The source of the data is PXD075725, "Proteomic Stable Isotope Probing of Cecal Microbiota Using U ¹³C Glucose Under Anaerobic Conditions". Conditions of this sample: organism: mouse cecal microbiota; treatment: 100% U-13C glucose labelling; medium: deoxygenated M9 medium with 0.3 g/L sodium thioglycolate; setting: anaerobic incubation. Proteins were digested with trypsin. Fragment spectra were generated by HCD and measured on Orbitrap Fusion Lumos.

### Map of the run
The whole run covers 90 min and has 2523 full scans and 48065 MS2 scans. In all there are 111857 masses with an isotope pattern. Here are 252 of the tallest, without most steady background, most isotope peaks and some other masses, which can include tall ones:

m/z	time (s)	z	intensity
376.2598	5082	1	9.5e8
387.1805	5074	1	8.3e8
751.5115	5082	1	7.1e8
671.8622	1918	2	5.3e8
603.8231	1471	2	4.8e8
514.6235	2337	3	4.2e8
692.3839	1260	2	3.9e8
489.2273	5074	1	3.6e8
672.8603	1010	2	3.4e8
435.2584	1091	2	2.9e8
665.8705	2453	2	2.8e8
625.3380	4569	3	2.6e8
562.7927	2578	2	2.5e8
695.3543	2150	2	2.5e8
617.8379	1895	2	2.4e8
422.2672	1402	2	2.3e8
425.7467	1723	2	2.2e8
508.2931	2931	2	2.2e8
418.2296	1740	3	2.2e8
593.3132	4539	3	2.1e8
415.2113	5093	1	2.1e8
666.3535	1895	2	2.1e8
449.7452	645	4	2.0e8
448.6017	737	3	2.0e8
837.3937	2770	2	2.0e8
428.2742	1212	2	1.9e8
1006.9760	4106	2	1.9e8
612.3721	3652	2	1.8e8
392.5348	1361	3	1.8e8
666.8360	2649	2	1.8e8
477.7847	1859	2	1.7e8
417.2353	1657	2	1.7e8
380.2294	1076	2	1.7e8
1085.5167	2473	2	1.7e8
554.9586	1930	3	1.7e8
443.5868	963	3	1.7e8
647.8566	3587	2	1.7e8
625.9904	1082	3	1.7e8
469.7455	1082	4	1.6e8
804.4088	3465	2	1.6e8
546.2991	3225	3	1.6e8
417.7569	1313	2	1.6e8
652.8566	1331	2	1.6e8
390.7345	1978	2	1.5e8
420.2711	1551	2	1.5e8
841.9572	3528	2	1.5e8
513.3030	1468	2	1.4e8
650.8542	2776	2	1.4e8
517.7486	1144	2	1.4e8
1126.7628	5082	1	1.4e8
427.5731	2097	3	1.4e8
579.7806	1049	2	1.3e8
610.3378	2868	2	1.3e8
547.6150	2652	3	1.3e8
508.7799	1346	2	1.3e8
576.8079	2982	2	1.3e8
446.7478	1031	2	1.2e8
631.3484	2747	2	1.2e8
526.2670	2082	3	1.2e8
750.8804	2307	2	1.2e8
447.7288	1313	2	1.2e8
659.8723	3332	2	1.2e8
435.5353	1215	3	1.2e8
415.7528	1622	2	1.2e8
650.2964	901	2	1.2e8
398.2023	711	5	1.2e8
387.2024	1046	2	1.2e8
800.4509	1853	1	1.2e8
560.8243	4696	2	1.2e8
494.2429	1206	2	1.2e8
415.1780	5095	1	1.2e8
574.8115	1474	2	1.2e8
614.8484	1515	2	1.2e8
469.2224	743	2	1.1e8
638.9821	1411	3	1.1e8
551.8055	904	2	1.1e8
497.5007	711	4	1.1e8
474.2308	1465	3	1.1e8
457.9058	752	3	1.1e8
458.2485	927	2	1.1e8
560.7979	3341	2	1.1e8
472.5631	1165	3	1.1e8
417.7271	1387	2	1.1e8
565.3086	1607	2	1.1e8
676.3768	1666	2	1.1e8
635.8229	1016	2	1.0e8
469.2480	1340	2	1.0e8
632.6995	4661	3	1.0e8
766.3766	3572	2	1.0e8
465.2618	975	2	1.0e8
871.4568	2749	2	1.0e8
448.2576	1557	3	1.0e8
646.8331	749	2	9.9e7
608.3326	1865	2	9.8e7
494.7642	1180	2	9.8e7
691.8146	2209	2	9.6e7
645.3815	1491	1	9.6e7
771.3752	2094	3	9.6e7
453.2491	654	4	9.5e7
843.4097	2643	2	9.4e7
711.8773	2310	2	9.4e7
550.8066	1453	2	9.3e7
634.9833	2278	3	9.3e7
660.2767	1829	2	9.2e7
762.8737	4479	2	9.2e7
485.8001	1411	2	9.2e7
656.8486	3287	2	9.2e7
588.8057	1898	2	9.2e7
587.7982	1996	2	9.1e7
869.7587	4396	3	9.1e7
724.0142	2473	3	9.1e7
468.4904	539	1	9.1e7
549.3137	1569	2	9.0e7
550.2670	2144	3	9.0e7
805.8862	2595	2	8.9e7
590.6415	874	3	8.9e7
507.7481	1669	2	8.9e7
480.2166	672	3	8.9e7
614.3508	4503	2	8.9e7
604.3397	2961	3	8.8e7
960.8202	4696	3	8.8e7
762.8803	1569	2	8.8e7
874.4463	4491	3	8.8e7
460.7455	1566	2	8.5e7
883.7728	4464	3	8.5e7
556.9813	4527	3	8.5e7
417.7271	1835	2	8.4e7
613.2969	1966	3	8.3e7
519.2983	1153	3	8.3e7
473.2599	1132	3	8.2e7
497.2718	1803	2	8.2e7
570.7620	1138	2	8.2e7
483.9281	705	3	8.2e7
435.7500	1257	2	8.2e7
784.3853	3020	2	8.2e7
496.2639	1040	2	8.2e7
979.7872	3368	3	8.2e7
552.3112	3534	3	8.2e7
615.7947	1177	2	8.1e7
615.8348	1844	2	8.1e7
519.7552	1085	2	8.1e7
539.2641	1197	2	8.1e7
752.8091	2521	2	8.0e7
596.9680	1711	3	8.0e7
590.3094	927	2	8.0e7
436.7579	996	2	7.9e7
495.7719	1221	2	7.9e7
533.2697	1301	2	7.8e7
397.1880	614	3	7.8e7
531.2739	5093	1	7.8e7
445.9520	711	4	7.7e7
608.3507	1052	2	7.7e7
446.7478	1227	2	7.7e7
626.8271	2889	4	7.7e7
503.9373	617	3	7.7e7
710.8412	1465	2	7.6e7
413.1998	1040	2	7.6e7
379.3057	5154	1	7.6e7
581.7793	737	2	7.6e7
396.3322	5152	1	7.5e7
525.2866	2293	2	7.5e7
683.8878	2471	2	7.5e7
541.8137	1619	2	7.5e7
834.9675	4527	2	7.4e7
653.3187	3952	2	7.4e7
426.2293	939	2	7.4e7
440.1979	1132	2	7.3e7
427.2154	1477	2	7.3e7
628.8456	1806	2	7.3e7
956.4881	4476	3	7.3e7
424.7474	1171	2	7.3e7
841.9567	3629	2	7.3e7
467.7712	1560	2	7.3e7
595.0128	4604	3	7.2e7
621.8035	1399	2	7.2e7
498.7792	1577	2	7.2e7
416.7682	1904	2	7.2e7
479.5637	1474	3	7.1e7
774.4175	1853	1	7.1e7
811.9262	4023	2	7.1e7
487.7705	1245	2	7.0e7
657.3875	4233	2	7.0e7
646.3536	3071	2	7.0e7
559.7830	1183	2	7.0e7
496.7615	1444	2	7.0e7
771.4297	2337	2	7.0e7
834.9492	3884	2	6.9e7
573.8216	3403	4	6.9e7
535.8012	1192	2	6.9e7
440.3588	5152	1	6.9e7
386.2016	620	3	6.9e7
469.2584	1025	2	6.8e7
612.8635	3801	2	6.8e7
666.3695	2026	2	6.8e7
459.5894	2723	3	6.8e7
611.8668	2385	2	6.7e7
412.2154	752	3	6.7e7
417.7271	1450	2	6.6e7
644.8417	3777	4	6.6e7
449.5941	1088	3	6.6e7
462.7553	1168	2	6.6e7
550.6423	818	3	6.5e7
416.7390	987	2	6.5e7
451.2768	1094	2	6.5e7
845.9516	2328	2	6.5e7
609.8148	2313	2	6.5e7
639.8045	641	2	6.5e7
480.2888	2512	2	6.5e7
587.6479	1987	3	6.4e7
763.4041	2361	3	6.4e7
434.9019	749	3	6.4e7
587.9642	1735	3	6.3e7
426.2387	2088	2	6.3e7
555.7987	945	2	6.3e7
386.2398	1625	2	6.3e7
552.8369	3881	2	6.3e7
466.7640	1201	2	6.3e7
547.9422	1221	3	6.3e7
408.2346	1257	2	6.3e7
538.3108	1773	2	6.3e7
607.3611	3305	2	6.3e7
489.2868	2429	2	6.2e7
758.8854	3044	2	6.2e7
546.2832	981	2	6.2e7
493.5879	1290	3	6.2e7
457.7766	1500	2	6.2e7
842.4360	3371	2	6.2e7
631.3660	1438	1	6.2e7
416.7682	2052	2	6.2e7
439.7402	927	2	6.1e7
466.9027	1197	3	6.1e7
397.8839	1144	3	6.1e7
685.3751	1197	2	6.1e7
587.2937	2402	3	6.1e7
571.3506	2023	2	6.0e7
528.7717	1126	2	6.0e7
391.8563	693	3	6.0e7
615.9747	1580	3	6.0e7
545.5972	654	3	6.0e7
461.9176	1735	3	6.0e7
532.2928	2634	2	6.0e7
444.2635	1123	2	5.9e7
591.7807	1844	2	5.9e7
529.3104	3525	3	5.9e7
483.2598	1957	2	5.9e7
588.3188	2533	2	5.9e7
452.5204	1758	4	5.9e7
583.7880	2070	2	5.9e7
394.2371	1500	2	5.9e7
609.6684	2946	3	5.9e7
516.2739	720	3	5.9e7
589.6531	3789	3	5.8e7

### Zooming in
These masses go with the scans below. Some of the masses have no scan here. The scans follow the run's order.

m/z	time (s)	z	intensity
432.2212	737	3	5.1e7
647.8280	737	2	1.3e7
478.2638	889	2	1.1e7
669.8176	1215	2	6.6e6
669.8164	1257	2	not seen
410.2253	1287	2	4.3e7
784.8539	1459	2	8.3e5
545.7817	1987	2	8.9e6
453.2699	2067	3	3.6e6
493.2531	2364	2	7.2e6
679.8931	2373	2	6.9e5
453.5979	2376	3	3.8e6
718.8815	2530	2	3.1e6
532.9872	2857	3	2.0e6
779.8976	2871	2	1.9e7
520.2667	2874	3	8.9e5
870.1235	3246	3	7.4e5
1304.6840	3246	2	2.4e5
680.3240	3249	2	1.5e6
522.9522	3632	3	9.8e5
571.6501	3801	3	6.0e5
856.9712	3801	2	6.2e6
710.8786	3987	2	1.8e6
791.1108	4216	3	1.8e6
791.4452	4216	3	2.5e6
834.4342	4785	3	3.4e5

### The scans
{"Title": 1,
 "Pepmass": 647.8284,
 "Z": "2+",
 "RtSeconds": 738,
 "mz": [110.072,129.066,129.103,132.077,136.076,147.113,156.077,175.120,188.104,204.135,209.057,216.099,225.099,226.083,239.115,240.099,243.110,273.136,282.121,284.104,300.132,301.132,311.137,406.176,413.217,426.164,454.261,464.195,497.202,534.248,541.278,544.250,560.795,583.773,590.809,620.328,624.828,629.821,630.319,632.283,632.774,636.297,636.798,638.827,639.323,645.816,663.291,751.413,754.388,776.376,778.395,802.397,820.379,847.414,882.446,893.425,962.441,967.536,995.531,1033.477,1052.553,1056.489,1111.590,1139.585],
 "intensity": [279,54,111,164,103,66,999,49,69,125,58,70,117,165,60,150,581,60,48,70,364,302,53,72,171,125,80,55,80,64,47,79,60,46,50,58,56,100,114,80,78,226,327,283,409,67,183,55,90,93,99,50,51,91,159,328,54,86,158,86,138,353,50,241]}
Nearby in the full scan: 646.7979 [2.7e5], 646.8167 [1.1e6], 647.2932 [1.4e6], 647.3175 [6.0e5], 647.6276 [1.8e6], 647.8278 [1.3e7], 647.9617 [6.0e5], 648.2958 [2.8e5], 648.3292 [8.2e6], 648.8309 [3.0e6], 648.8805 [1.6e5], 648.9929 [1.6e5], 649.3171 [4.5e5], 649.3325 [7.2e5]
ID: NTGDRPIQIGSH
Confidence: almost certain
Explained peaks: y1 at 156.077 | y2 at 243.110 | precursor-NH3²⁺ at 639.323 | y3 at 300.132 | precursor-H2O²⁺ at 638.827 | imm(H) at 110.072 | b11 at 1139.585 | y4 at 413.217 | b8 at 882.446 | b9 at 995.531 | b10 at 1052.553 | y2-H2O at 225.099 | b7 at 754.388 | a9 at 967.536 | y8²⁺ at 454.261 | b5 at 544.250 | b2 at 216.099 | a2 at 188.104 | y7 at 751.413 | y11²⁺ at 590.809 | a11 at 1111.590 | y3-H2O at 282.121 | y5 at 541.278

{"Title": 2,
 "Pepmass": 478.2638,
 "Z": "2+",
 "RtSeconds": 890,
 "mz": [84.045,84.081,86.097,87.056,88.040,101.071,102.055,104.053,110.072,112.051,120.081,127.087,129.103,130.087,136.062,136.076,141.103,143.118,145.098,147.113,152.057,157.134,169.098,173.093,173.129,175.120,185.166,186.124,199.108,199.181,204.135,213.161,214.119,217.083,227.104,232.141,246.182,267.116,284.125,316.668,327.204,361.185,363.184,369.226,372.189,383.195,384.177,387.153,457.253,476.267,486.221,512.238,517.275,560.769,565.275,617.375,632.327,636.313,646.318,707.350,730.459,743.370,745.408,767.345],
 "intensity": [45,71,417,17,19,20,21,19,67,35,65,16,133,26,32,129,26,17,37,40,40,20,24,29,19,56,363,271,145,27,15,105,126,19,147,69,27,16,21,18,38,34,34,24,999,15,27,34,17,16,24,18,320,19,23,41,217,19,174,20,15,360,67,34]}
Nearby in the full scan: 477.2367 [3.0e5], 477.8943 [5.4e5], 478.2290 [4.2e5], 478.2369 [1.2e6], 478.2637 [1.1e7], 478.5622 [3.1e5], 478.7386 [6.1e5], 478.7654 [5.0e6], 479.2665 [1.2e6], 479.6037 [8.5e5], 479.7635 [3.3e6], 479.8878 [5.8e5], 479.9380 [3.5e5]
ID: LVPEGVEGR
Confidence: almost certain
Explained peaks: y7²⁺ at 372.189 | imm(L/I) at 86.097 | a2 at 185.166 | y7 at 743.370 | y5 at 517.275 | y6 at 646.318 | internal PE at 227.104 | internal PE-CO at 199.108 | b2 at 213.161 | y2 at 232.141 | y1 at 175.120 | imm(E-H2O) at 84.045 | y7-H2O²⁺ at 363.184 | y3 at 361.185 | imm(E) at 102.055 | internal PEG at 284.125 | internal PEGVE at 512.238 | internal VPEG at 383.195

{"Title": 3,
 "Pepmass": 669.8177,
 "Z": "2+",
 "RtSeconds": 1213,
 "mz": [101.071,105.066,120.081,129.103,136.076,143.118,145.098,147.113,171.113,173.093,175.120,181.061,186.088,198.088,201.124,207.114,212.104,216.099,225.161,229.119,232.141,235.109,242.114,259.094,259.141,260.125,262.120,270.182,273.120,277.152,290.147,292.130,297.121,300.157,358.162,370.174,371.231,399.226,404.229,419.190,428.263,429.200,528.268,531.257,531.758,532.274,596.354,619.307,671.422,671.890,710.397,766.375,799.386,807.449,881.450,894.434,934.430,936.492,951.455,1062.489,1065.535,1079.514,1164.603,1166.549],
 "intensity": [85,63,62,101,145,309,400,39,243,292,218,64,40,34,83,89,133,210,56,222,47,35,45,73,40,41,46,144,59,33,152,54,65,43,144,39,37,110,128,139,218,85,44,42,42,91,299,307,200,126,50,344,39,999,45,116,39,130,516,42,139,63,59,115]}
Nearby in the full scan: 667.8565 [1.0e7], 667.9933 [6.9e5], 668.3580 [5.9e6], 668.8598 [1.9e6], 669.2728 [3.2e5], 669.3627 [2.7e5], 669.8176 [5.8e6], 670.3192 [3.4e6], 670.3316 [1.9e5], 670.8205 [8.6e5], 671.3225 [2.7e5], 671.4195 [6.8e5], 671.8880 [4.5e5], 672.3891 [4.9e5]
ID: TASQGQFSIEDR
Confidence: almost certain
Explained peaks: y8 at 951.455 | a2 at 145.098 | y6 at 766.375 | y5 at 619.307 | b2 at 173.093 | y1 at 175.120 | y2 at 290.147 | internal IED at 358.162 | y3 at 419.190 | y7 at 894.434 | y10 at 1166.549 | y4 at 532.274 | imm(Q) at 101.071 | y9 at 1079.514 | imm(F) at 120.081 | y2-NH3 at 273.120 | b3-H2O at 242.114 | y9-H2O²⁺ isotope at 531.758 | y9-NH3 at 1062.489 | y9-H2O²⁺ at 531.257 | b3 at 260.125 | b4-H2O at 370.174 | y8-NH3 at 934.430

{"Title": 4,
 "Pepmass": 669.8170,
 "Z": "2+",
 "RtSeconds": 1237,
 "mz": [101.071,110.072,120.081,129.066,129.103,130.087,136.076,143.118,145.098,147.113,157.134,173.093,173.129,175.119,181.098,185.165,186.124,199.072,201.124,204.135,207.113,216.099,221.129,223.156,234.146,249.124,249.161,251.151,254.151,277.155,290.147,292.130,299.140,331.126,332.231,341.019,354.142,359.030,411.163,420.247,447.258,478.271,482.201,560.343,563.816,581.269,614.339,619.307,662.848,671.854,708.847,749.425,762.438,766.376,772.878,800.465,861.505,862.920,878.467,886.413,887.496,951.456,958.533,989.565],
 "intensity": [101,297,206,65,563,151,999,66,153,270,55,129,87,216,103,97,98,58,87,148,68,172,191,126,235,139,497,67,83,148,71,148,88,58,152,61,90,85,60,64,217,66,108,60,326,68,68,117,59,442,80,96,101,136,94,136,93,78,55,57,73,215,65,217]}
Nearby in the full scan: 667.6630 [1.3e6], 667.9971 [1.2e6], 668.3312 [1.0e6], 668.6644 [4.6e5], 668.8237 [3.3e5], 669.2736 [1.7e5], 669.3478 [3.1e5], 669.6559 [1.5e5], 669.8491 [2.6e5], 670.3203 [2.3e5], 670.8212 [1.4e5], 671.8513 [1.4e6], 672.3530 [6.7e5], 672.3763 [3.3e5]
The same precursor as scan 3 and at about the same time. Recurring here: scan 3's b2, y1, y2, y5, y6 and y8.
ID: TASQGQFSIEDR
Confidence: highly likely
Explained peaks: y1 at 175.119 | y8 at 951.456 | imm(F) at 120.081 | a2 at 145.098 | y6 at 766.376 | b2 at 173.093 | y5 at 619.307 | imm(Q) at 101.071 | y2 at 290.147

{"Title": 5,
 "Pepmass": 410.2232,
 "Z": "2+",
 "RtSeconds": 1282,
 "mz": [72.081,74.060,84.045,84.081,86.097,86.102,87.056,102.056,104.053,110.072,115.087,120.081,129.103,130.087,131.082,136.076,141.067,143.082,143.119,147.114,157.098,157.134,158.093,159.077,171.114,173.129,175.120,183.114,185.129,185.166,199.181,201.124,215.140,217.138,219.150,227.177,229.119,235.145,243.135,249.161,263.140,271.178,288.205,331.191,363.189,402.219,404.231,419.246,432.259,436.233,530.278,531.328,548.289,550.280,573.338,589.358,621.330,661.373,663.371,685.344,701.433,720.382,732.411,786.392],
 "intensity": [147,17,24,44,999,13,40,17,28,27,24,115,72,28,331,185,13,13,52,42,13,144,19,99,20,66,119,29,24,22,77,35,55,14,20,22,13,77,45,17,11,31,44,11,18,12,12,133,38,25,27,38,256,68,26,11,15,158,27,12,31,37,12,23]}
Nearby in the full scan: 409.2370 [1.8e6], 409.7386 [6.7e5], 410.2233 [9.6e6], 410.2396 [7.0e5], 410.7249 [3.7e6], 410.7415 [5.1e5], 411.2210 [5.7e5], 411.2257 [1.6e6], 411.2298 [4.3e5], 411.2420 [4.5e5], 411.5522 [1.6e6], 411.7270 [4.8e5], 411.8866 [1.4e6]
ID: SAIEMIR
Confidence: almost certain
Explained peaks: imm(L/I) at 86.097 | a2 at 131.082 | y4 at 548.289 | y5 at 661.373 | internal AI-CO at 157.134 | y3 at 419.246 | y1 at 175.120 | b2 at 159.077 | internal IE-CO at 215.140 | internal IE at 243.135 | y2 at 288.205 | y2-NH3 at 271.178 | imm(M) at 104.053 | y4-H2O at 530.278 | imm(E-H2O) at 84.045 | internal AI at 185.129 | y1-NH3 at 158.093 | imm(E) at 102.056 | b2-H2O at 141.067 | y3-NH3 at 402.219 | y6 at 732.411 | y5²⁺ at 331.191

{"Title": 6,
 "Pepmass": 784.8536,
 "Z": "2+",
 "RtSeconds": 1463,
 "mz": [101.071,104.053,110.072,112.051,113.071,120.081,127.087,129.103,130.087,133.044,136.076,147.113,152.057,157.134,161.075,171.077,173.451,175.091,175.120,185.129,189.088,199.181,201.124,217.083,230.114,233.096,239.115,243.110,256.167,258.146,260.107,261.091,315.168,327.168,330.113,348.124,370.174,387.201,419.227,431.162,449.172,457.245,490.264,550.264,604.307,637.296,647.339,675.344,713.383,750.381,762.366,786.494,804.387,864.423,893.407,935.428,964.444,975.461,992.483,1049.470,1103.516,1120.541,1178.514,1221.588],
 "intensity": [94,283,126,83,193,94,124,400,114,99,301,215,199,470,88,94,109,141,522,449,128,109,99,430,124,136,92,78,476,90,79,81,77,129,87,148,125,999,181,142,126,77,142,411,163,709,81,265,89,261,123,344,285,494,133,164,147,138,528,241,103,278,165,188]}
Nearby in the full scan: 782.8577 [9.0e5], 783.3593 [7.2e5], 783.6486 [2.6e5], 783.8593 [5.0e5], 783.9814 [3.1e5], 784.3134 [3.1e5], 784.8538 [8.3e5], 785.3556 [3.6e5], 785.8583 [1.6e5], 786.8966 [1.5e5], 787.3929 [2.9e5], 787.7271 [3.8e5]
ID: TDMTQQNLSYPDR
Confidence: almost certain
Explained peaks: y3 at 387.201 | y5 at 637.296 | y8 at 992.483 | y1 at 175.120 | y7 at 864.423 | b2 at 217.083 | y4 at 550.264 | imm(Y) at 136.076 | imm(M) at 104.053 | y9 at 1120.541 | y6 at 750.381 | y10 at 1221.588 | b3 at 348.124 | b4-H2O at 431.162 | y8-NH3 at 975.461 | internal MT at 233.096 | a2 at 189.088 | b4 at 449.172 | y3-NH3 at 370.174 | internal TQ at 230.114 | y9-NH3 at 1103.516 | internal LS at 201.124 | imm(Q) at 101.071 | b3-H2O at 330.113 | internal QN at 243.110 | internal NLS at 315.168

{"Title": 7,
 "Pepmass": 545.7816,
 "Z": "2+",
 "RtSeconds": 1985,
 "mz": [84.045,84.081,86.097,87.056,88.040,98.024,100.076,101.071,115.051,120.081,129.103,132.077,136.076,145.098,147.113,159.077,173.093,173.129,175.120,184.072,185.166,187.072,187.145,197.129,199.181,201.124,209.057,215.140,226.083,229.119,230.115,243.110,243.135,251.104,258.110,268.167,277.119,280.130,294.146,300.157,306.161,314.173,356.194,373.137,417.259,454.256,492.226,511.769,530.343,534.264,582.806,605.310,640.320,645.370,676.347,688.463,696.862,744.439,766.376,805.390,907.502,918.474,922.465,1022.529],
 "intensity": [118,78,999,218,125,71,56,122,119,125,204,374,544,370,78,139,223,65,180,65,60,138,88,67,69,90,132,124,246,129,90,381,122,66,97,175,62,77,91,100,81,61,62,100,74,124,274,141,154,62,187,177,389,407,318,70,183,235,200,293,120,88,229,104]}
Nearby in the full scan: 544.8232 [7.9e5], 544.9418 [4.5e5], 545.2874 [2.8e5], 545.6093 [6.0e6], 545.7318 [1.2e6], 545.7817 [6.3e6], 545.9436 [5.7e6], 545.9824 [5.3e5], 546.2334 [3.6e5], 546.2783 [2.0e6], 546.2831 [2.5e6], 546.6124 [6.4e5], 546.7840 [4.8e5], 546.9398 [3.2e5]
ID: ATIEALGEMR
Confidence: almost certain
Explained peaks: imm(L/I) at 86.097 | a2 at 145.098 | y6 at 676.347 | y7 at 805.390 | y4 at 492.226 | b2 at 173.093 | y1 at 175.120 | y5 at 605.310 | b3-H2O at 268.167 | imm(E-H2O) at 84.045 | internal LGE at 300.157 | y8 at 918.474 | y2 at 306.161 | internal IEA at 314.173
Likely also present: NQIDAADYVDLNKR/3 at m/z 545.61, with b2 at 243.110 | b3 at 356.194 | y3 at 417.259 | y4 at 530.343 | y5 at 645.370 | y6 at 744.439 | y7 at 907.502 | y8 at 1022.529

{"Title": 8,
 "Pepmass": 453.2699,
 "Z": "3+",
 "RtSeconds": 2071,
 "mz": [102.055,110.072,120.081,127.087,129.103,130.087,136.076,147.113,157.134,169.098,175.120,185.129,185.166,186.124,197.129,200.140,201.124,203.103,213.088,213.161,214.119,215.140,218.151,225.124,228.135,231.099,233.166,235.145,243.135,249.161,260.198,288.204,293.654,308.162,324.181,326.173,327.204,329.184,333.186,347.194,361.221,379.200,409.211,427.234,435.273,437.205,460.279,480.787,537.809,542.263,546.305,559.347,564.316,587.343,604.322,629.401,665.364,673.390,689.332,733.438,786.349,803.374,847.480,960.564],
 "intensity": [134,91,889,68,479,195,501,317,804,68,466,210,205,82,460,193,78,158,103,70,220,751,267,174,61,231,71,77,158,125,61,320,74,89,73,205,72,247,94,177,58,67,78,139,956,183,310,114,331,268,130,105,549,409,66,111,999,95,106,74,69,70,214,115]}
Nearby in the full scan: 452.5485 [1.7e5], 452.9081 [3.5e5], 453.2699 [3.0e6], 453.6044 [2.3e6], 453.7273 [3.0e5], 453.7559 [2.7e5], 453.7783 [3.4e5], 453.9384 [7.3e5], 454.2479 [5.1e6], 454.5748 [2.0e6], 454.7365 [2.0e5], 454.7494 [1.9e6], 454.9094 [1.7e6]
ID: ALVNLNGRPYLK
Confidence: almost certain
Explained peaks: b7-NH3 at 665.364 | a2 at 157.134 | imm(Y) at 136.076 | y1-H2O at 129.103 | y10²⁺ at 587.343 | y9²⁺ at 537.809 | y1 at 147.113 | y7 at 847.480 | b2 at 185.129 | y1-NH3 at 130.087 | y8 at 960.564 | y8²⁺ at 480.787 | y6 at 733.438 | internal LVN at 327.204 | y2 at 260.198

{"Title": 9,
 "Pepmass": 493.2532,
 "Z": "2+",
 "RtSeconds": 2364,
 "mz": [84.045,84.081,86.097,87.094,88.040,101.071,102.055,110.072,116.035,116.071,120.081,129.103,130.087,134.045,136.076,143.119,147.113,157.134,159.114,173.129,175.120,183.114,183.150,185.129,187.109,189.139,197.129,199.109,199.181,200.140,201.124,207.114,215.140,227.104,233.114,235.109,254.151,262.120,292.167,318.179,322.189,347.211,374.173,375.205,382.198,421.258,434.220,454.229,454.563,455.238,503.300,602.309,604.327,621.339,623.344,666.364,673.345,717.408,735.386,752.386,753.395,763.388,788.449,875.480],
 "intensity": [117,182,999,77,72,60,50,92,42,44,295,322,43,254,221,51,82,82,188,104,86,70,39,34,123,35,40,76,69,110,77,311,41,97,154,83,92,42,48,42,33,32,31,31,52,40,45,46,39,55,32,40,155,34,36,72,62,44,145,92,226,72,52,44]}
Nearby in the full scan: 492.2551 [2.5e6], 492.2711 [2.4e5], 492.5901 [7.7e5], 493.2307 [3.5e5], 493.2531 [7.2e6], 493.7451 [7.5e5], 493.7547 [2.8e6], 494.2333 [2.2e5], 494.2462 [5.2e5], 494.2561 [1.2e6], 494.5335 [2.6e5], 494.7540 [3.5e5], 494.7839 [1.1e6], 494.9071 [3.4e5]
ID: YKGFGLSVD
Confidence: highly likely
Explained peaks: imm(L/I) at 86.097 | imm(F) at 120.081 | y1 at 134.045 | b7 at 753.395 | imm(Y) at 136.076 | imm(K-NH3) at 84.081 | y2 at 233.114 | b7-H2O at 735.386 | b6 at 666.364 | imm(D) at 88.040 | b2 at 292.167 | y1-H2O at 116.035 | internal GFG at 262.120 | internal GFGL at 375.205

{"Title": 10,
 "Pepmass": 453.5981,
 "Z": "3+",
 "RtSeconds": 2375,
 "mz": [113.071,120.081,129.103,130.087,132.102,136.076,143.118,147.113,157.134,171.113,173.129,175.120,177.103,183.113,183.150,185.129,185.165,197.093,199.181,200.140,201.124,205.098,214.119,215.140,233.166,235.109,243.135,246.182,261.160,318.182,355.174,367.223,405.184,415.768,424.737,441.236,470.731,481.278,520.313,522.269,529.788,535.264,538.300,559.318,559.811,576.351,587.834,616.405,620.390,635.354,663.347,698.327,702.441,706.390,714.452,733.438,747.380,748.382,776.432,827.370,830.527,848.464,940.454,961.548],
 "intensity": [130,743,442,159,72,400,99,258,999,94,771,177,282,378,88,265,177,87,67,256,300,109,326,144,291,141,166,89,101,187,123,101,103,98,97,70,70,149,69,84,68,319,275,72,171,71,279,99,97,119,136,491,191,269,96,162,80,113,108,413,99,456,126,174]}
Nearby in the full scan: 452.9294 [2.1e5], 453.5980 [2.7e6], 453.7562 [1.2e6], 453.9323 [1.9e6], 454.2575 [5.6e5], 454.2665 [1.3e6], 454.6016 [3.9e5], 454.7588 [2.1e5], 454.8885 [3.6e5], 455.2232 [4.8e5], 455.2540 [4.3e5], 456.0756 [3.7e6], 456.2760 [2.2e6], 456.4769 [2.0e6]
Relative to scan 8, the neutral mass is about 0.98 Da heavier. The peaks in common include that scan's b2, y1 and y6. Shifted by that mass, divided by the ion's charge: that scan's y7 to 848.464, y8 to 961.548, y8²⁺ to 481.278, y9²⁺ to 538.300, y10²⁺ to 587.834.
ID: ALVNLN(+0.98)GRPYLK
Confidence: almost certain
Explained peaks: a2 at 157.134 | y7 at 848.464 | y1-H2O at 129.103 | imm(Y) at 136.076 | y10²⁺ at 587.834 | y9²⁺ at 538.300 | b2 at 185.129 | y1 at 147.113 | y8 at 961.548 | y6 at 733.438 | y1-NH3 at 130.087 | y8²⁺ at 481.278 | y6²⁺ at 367.223 | y7²⁺ at 424.737 | y4 at 520.313 | y9-NH3²⁺ at 529.788

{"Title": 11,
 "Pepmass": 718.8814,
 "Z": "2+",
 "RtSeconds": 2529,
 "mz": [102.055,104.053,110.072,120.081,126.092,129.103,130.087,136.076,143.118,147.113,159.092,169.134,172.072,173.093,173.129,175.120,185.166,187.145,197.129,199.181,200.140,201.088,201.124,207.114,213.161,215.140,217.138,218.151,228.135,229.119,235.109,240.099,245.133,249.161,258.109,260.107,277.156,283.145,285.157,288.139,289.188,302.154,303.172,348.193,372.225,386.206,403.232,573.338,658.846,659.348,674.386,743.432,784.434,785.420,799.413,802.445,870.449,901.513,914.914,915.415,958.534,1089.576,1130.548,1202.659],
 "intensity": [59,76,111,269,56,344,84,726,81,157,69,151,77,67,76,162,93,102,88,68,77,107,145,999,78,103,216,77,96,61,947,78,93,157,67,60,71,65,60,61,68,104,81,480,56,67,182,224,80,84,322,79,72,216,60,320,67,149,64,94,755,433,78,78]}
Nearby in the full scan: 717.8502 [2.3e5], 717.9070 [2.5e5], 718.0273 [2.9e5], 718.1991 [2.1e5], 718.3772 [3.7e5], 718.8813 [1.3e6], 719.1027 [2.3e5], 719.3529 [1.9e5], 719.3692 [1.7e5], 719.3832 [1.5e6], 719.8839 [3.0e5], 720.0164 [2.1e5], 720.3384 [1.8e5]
ID: AYIMGVQTGLNAAK
Confidence: almost certain
Explained peaks: a2 at 207.114 | b2 at 235.109 | y10 at 958.534 | imm(Y) at 136.076 | b3 at 348.193 | y11 at 1089.576 | y1-H2O at 129.103 | y7 at 674.386 | y8 at 802.445 | y6 at 573.338 | internal IM-CO at 217.138 | y8-NH3 at 785.420 | y4 at 403.232 | y1 at 147.113 | internal YI-CO at 249.161 | y9 at 901.513 | y2-NH3 at 201.124 | internal IMG at 302.154 | internal VQ at 228.135 | internal IM at 245.133 | y1-NH3 at 130.087 | y12 at 1202.659 | y2-H2O at 200.140 | y2 at 218.151 | imm(M) at 104.053 | y8-H2O at 784.434 | internal YI at 277.156 | y3 at 289.188 | y4-NH3 at 386.206 | internal MGV at 288.139 | internal GVQ at 285.157

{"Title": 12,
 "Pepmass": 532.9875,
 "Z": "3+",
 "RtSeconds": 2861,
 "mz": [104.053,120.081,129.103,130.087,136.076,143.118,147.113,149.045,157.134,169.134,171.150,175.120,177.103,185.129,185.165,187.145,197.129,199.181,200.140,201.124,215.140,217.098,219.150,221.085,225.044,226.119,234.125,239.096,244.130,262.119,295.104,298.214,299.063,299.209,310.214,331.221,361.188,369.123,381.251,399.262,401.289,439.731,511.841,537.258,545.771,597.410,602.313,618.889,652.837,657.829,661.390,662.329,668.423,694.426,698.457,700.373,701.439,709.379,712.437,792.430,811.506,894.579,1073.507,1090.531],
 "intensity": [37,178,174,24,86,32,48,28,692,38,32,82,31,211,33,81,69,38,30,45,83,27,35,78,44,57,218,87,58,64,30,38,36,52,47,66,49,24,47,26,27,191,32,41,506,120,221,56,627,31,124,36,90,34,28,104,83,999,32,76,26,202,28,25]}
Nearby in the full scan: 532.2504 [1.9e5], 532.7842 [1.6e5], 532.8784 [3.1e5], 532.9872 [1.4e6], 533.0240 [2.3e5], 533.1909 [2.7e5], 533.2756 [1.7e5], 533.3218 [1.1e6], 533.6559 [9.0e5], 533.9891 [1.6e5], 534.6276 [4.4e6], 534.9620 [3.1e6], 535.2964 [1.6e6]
ID: NFVVDKPVTPVLIR
Confidence: almost certain
Explained peaks: a2 at 234.125 | y8 at 894.579 | imm(F) at 120.081 | y5 at 597.410 | y12²⁺ at 668.423 | y1 at 175.120 | b2 at 262.119 | y11²⁺ at 618.889 | y5²⁺ at 299.209 | b3 at 361.188 | y9²⁺ at 511.841 | y6 at 698.457 | y3 at 401.289

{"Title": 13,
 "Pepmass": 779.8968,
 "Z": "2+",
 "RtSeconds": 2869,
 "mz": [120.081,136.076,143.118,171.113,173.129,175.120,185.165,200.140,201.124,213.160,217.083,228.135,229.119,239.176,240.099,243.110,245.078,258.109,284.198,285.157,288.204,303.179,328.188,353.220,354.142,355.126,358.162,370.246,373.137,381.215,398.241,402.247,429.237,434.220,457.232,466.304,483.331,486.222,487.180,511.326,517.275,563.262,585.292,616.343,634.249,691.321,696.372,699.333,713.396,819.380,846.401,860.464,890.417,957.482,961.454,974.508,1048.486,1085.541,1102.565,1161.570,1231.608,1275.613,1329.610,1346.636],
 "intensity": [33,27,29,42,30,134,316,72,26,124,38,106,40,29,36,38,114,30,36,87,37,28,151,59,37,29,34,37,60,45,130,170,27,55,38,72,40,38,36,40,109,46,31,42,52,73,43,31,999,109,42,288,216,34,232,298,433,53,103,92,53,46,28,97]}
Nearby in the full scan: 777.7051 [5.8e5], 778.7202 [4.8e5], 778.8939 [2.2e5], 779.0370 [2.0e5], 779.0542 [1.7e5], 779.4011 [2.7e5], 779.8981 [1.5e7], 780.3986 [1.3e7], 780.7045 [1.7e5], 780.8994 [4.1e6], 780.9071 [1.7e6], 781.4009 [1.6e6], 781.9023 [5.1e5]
ID: VLDEQNFPVDNLR
Confidence: almost certain
Explained peaks: y6 at 713.396 | a2 at 185.165 | y8 at 974.508 | y7 at 860.464 | y3 at 402.247 | b3 at 328.188 | y1 at 175.120 | b2 at 213.160 | internal DE at 245.078 | y4 at 517.275 | internal NL at 228.135 | y9 at 1102.565 | y11 at 1346.636 | internal NL-CO at 200.140 | internal DEQ at 373.137 | y9-NH3 at 1085.541 | y10 at 1231.608 | y6-NH3 at 696.372 | y5 at 616.343 | b7 at 846.401 | internal LD at 229.119 | internal LDEQ at 486.222 | internal QN at 243.110 | b4 at 457.232 | internal DE-CO at 217.083 | y2 at 288.204 | internal DEQN at 487.180 | internal EQ-H2O at 240.099 | internal LDE at 358.162 | y8-NH3 at 957.482 | imm(F) at 120.081 | b6 at 699.333 | b5 at 585.292 | internal EQ at 258.109 | internal DEQ-H2O at 355.126 | y11-NH3 at 1329.610 | a4 at 429.237 | internal LD-CO at 201.124

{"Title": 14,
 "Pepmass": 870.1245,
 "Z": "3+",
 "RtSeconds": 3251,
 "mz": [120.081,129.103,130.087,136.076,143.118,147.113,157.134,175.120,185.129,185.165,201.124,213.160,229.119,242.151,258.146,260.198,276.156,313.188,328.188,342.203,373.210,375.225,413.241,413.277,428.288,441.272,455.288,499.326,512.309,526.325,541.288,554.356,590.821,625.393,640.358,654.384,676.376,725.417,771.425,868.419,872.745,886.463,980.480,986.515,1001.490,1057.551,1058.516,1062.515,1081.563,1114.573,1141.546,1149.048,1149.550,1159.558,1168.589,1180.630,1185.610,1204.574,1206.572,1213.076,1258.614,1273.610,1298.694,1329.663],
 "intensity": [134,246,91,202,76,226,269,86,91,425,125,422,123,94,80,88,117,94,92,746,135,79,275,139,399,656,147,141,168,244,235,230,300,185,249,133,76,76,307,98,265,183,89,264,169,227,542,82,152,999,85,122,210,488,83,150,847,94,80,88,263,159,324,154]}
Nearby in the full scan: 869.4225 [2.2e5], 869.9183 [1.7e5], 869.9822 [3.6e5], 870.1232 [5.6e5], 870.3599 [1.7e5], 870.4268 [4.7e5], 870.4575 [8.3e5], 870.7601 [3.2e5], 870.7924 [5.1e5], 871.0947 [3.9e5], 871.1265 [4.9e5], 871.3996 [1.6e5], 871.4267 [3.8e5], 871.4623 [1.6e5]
ID: LVEALQANNQVVAVTGDGTNDAPALK
Confidence: almost certain
Explained peaks: b3 at 342.203 | y11 at 1058.516 | y12 at 1159.558 | a2 at 185.165 | b2 at 213.160 | y4 at 428.288 | b4 at 413.241 | y13 at 1258.614 | y1-H2O at 129.103 | b5 at 526.325 | y1 at 147.113 | y9 at 886.463 | y10 at 1001.490 | y14 at 1329.663 | b10 at 1081.563 | b11 at 1180.630 | y5 at 499.326 | b6 at 654.384 | internal ALQ at 313.188 | y1-NH3 at 130.087 | y2 at 260.198 | y12-H2O at 1141.546 | internal VTG at 258.146 | b7 at 725.417

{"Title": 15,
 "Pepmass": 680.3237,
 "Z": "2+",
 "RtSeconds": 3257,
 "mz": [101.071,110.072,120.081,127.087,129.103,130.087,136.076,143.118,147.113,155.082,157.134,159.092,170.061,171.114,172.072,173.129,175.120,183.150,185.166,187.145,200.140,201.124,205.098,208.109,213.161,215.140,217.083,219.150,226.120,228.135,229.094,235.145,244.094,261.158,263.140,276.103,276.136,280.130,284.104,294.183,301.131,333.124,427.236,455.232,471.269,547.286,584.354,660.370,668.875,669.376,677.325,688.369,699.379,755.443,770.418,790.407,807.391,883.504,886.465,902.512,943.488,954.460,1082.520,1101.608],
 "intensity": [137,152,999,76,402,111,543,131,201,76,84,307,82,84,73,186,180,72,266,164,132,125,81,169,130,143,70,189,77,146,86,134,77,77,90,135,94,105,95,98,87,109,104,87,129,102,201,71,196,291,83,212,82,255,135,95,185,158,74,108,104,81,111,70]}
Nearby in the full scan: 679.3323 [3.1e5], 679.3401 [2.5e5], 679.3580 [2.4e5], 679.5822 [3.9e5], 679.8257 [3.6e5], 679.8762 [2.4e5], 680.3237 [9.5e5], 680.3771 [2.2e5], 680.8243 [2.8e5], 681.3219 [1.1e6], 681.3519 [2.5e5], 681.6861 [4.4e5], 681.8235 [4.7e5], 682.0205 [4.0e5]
ID: WNEVYYMLNK
Confidence: highly likely
Explained peaks: imm(Y) at 136.076 | y1-H2O at 129.103 | imm(W) at 159.092 | y1 at 147.113 | y1-NH3 at 130.087 | b2-NH3 at 284.104 | b2 at 301.131 | y2 at 261.158

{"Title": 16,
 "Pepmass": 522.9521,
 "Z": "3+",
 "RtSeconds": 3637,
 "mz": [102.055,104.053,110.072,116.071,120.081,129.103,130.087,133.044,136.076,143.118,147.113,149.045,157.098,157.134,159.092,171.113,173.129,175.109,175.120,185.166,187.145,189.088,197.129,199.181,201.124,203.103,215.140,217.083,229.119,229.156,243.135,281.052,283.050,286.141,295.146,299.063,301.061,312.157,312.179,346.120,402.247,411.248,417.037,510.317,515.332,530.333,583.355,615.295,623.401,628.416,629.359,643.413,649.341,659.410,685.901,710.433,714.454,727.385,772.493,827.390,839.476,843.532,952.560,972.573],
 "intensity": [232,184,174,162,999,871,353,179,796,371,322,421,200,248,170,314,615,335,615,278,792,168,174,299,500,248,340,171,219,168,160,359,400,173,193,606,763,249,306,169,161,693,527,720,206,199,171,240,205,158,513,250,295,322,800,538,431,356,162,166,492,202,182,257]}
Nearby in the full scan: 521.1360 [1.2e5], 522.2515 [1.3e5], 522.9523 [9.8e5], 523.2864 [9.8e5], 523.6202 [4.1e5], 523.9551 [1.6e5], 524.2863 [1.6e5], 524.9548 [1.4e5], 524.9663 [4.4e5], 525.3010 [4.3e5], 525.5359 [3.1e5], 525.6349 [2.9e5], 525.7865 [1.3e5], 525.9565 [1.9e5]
ID: IGVC(+57.02)NALESLVVHR
Confidence: almost certain
Explained peaks: y4 at 510.317 | y3 at 411.248 | y1 at 175.120 | y6 at 710.433 | y7 at 839.476 | a2 at 143.118 | y13²⁺ at 727.385 | b2 at 171.113 | y2 at 312.179 | y11²⁺ at 649.341 | b6 at 615.295 | imm(E) at 102.055 | y5 at 623.401 | y8 at 952.560 | imm(C(cam)) at 133.044 | imm(H) at 110.072 | internal C(+57.02)NA at 346.120

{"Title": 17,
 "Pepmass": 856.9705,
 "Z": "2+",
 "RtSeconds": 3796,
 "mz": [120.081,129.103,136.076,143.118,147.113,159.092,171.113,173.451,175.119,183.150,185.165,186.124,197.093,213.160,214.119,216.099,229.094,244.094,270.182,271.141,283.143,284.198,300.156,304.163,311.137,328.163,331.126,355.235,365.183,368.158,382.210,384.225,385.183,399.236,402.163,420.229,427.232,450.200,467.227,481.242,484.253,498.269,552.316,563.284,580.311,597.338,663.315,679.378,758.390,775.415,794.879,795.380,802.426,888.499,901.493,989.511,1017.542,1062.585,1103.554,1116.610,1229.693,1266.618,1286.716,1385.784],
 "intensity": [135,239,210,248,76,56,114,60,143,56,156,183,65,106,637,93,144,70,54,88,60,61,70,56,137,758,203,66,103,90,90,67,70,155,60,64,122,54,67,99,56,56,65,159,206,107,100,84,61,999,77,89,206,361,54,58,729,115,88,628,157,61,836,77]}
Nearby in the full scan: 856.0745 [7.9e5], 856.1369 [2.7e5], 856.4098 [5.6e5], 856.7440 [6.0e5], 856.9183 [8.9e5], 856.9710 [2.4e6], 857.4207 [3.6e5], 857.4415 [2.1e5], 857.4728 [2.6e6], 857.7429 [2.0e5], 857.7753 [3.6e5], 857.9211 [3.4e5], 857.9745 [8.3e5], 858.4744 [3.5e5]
ID: VNNVGLIEVPMGTTLR
Confidence: highly likely
Explained peaks: y7 at 775.415 | y12 at 1286.716 | b3 at 328.163 | b2 at 214.119 | y10 at 1116.610 | internal GL-CO at 143.118 | b6-NH3 at 580.311 | a2 at 186.124 | y11 at 1229.693 | a4 at 399.236 | internal NN at 229.094 | y1 at 175.119 | b3-NH3 at 311.137 | b4 at 427.232 | internal GL at 171.113 | b6 at 597.338 | internal NVG at 271.141 | y13 at 1385.784 | internal NNVG at 385.183 | b5-NH3 at 467.227 | internal NVGL at 384.225 | b2-NH3 at 197.093 | y7-NH3 at 758.390 | internal GLI at 284.198 | b5 at 484.253 | internal VGL at 270.182

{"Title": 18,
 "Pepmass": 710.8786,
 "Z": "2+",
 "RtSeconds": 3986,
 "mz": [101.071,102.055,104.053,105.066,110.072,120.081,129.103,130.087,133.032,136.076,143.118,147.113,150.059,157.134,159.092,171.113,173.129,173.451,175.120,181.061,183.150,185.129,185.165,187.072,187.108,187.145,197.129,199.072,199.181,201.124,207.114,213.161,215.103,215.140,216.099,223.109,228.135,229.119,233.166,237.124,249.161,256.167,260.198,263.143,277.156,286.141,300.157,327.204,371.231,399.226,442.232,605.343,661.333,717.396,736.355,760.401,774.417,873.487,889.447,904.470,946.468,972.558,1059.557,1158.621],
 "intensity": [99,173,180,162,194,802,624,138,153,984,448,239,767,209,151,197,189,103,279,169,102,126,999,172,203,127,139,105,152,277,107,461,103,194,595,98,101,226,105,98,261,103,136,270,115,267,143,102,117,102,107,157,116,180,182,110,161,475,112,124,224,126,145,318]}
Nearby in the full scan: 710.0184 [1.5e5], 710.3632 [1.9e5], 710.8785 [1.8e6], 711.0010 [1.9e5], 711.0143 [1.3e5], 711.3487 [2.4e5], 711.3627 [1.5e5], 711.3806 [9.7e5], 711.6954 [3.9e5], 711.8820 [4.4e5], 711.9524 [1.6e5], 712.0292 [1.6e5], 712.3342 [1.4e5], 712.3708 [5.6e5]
ID: VLNDKFGVVEGLM
Confidence: almost certain
Explained peaks: a2 at 185.165 | imm(F) at 120.081 | y1 at 150.059 | b8 at 873.487 | b2 at 213.161 | b11 at 1158.621 | y2 at 263.143 | internal VEG at 286.141 | imm(M) at 104.053 | b6 at 717.396 | imm(E) at 102.055 | b7 at 774.417 | internal EGL at 300.157 | b9 at 972.558 | b4 at 442.232 | internal GVV at 256.167 | b3 at 327.204 | internal VEGL at 399.226

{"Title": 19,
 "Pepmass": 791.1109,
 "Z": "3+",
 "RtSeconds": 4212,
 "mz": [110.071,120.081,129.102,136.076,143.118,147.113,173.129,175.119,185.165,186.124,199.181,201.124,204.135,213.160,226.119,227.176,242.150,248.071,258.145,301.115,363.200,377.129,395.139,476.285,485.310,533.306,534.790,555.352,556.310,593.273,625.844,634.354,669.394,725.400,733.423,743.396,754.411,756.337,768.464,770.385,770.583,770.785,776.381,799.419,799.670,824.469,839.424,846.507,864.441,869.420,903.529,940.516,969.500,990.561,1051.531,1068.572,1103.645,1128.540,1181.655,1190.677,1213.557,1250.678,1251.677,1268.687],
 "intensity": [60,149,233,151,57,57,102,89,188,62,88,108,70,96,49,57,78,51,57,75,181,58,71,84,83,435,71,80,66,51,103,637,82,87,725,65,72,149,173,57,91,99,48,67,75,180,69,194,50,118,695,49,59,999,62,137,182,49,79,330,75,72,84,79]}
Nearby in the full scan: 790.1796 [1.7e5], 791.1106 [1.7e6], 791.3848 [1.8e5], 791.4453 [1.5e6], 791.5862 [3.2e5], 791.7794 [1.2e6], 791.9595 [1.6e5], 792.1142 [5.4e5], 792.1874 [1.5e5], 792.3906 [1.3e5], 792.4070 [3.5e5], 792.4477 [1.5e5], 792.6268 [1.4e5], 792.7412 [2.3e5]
ID: VIKDVNVGDQLSISGIVTGISTR
Confidence: almost certain
Explained peaks: y10 at 990.561 | y7 at 733.423 | y9 at 903.529 | y6 at 634.354 | y5 at 533.306 | y12 at 1190.677 | y8 at 846.507 | a2 at 185.165 | y11 at 1103.645 | y3 at 363.200 | b7 at 768.464 | b10 at 1068.572 | internal LS at 201.124 | b12-H2O²⁺ at 625.844 | internal LS-CO at 173.129 | b2 at 213.160 | y1 at 175.119 | y4 at 476.285 | b12-H2O isotope at 1251.677 | b6 at 669.394 | b5 at 555.352 | b12 at 1268.687 | b11 at 1181.655 | internal QL at 242.150 | internal GDQ at 301.115 | b15-H2O²⁺ at 754.411 | b12-H2O at 1250.678 | b10²⁺ at 534.790 | internal ISG at 258.145 | b9 at 940.516

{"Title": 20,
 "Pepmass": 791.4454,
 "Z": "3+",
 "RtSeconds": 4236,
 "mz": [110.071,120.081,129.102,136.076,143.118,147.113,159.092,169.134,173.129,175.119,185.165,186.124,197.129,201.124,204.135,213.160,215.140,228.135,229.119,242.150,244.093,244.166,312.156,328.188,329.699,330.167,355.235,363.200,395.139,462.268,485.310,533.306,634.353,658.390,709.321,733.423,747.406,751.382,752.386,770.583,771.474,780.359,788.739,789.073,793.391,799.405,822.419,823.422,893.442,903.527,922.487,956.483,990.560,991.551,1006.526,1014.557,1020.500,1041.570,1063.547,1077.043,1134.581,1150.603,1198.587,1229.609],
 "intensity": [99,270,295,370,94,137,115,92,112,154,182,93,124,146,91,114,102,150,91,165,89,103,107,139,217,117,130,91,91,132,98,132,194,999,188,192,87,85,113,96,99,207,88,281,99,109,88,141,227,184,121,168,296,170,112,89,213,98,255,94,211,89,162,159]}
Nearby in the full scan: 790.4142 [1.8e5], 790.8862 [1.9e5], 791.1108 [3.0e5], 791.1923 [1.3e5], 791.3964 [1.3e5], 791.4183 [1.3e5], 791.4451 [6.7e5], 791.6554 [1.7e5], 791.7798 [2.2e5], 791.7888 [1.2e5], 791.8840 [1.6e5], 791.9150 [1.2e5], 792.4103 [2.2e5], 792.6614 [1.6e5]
ID: VIKDVNVGDQLSISGIVTGISTR as its M+1 isotope
Confidence: highly likely
Explained peaks: y10 at 990.560 | y6 at 634.353 | y7 at 733.423 | y9 at 903.527 | a2 at 185.165 | y1 at 175.119 | y5 at 533.306 | b2 at 213.160 | y3 at 363.200

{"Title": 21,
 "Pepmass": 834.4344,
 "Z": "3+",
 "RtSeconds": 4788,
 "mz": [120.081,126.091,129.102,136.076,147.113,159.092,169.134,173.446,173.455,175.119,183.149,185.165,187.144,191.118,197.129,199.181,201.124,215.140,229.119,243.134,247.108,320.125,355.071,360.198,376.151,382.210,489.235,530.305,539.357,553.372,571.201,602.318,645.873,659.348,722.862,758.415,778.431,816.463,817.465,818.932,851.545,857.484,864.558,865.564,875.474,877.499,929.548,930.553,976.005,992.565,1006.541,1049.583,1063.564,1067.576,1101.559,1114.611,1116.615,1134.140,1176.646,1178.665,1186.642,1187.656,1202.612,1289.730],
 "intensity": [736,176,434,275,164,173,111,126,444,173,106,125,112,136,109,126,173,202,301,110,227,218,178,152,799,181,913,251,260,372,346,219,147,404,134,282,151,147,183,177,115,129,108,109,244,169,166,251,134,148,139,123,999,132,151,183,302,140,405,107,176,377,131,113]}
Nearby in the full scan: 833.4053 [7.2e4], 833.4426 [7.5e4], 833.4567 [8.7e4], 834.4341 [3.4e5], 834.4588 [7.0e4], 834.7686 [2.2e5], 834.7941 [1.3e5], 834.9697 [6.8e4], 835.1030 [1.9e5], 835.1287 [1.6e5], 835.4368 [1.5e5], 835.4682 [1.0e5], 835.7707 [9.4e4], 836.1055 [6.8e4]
ID: NATLYINPALDITDEVVEGLNAR
Confidence: highly likely
Explained peaks: y6 at 659.348 | y7 at 758.415 | imm(Y) at 136.076 | y5 at 530.305 | b4-H2O at 382.210 | y1 at 175.119 | y3 at 360.198 | y10 at 1101.559 | y11 at 1202.612 | y8 at 857.484

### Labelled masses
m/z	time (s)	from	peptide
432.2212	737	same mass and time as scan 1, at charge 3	NTGDRPIQIGSH
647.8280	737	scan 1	NTGDRPIQIGSH
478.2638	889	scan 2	LVPEGVEGR
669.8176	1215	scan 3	TASQGQFSIEDR
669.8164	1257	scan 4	TASQGQFSIEDR
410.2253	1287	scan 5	SAIEMIR
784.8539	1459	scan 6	TDMTQQNLSYPDR
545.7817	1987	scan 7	ATIEALGEMR
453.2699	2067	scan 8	ALVNLNGRPYLK
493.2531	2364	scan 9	YKGFGLSVD
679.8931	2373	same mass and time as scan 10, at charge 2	ALVNLN(+0.98)GRPYLK
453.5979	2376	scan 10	ALVNLN(+0.98)GRPYLK
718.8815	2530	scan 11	AYIMGVQTGLNAAK
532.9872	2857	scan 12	NFVVDKPVTPVLIR
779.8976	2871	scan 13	VLDEQNFPVDNLR
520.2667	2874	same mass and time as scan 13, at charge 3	VLDEQNFPVDNLR
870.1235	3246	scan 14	LVEALQANNQVVAVTGDGTNDAPALK
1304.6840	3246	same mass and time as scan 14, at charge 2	LVEALQANNQVVAVTGDGTNDAPALK
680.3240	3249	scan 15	WNEVYYMLNK
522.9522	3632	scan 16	IGVC(+57.02)NALESLVVHR
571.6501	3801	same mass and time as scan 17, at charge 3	VNNVGLIEVPMGTTLR
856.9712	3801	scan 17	VNNVGLIEVPMGTTLR
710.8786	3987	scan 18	VLNDKFGVVEGLM
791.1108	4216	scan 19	VIKDVNVGDQLSISGIVTGISTR
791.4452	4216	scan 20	VIKDVNVGDQLSISGIVTGISTR as its M+1 isotope
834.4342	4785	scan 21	NATLYINPALDITDEVVEGLNAR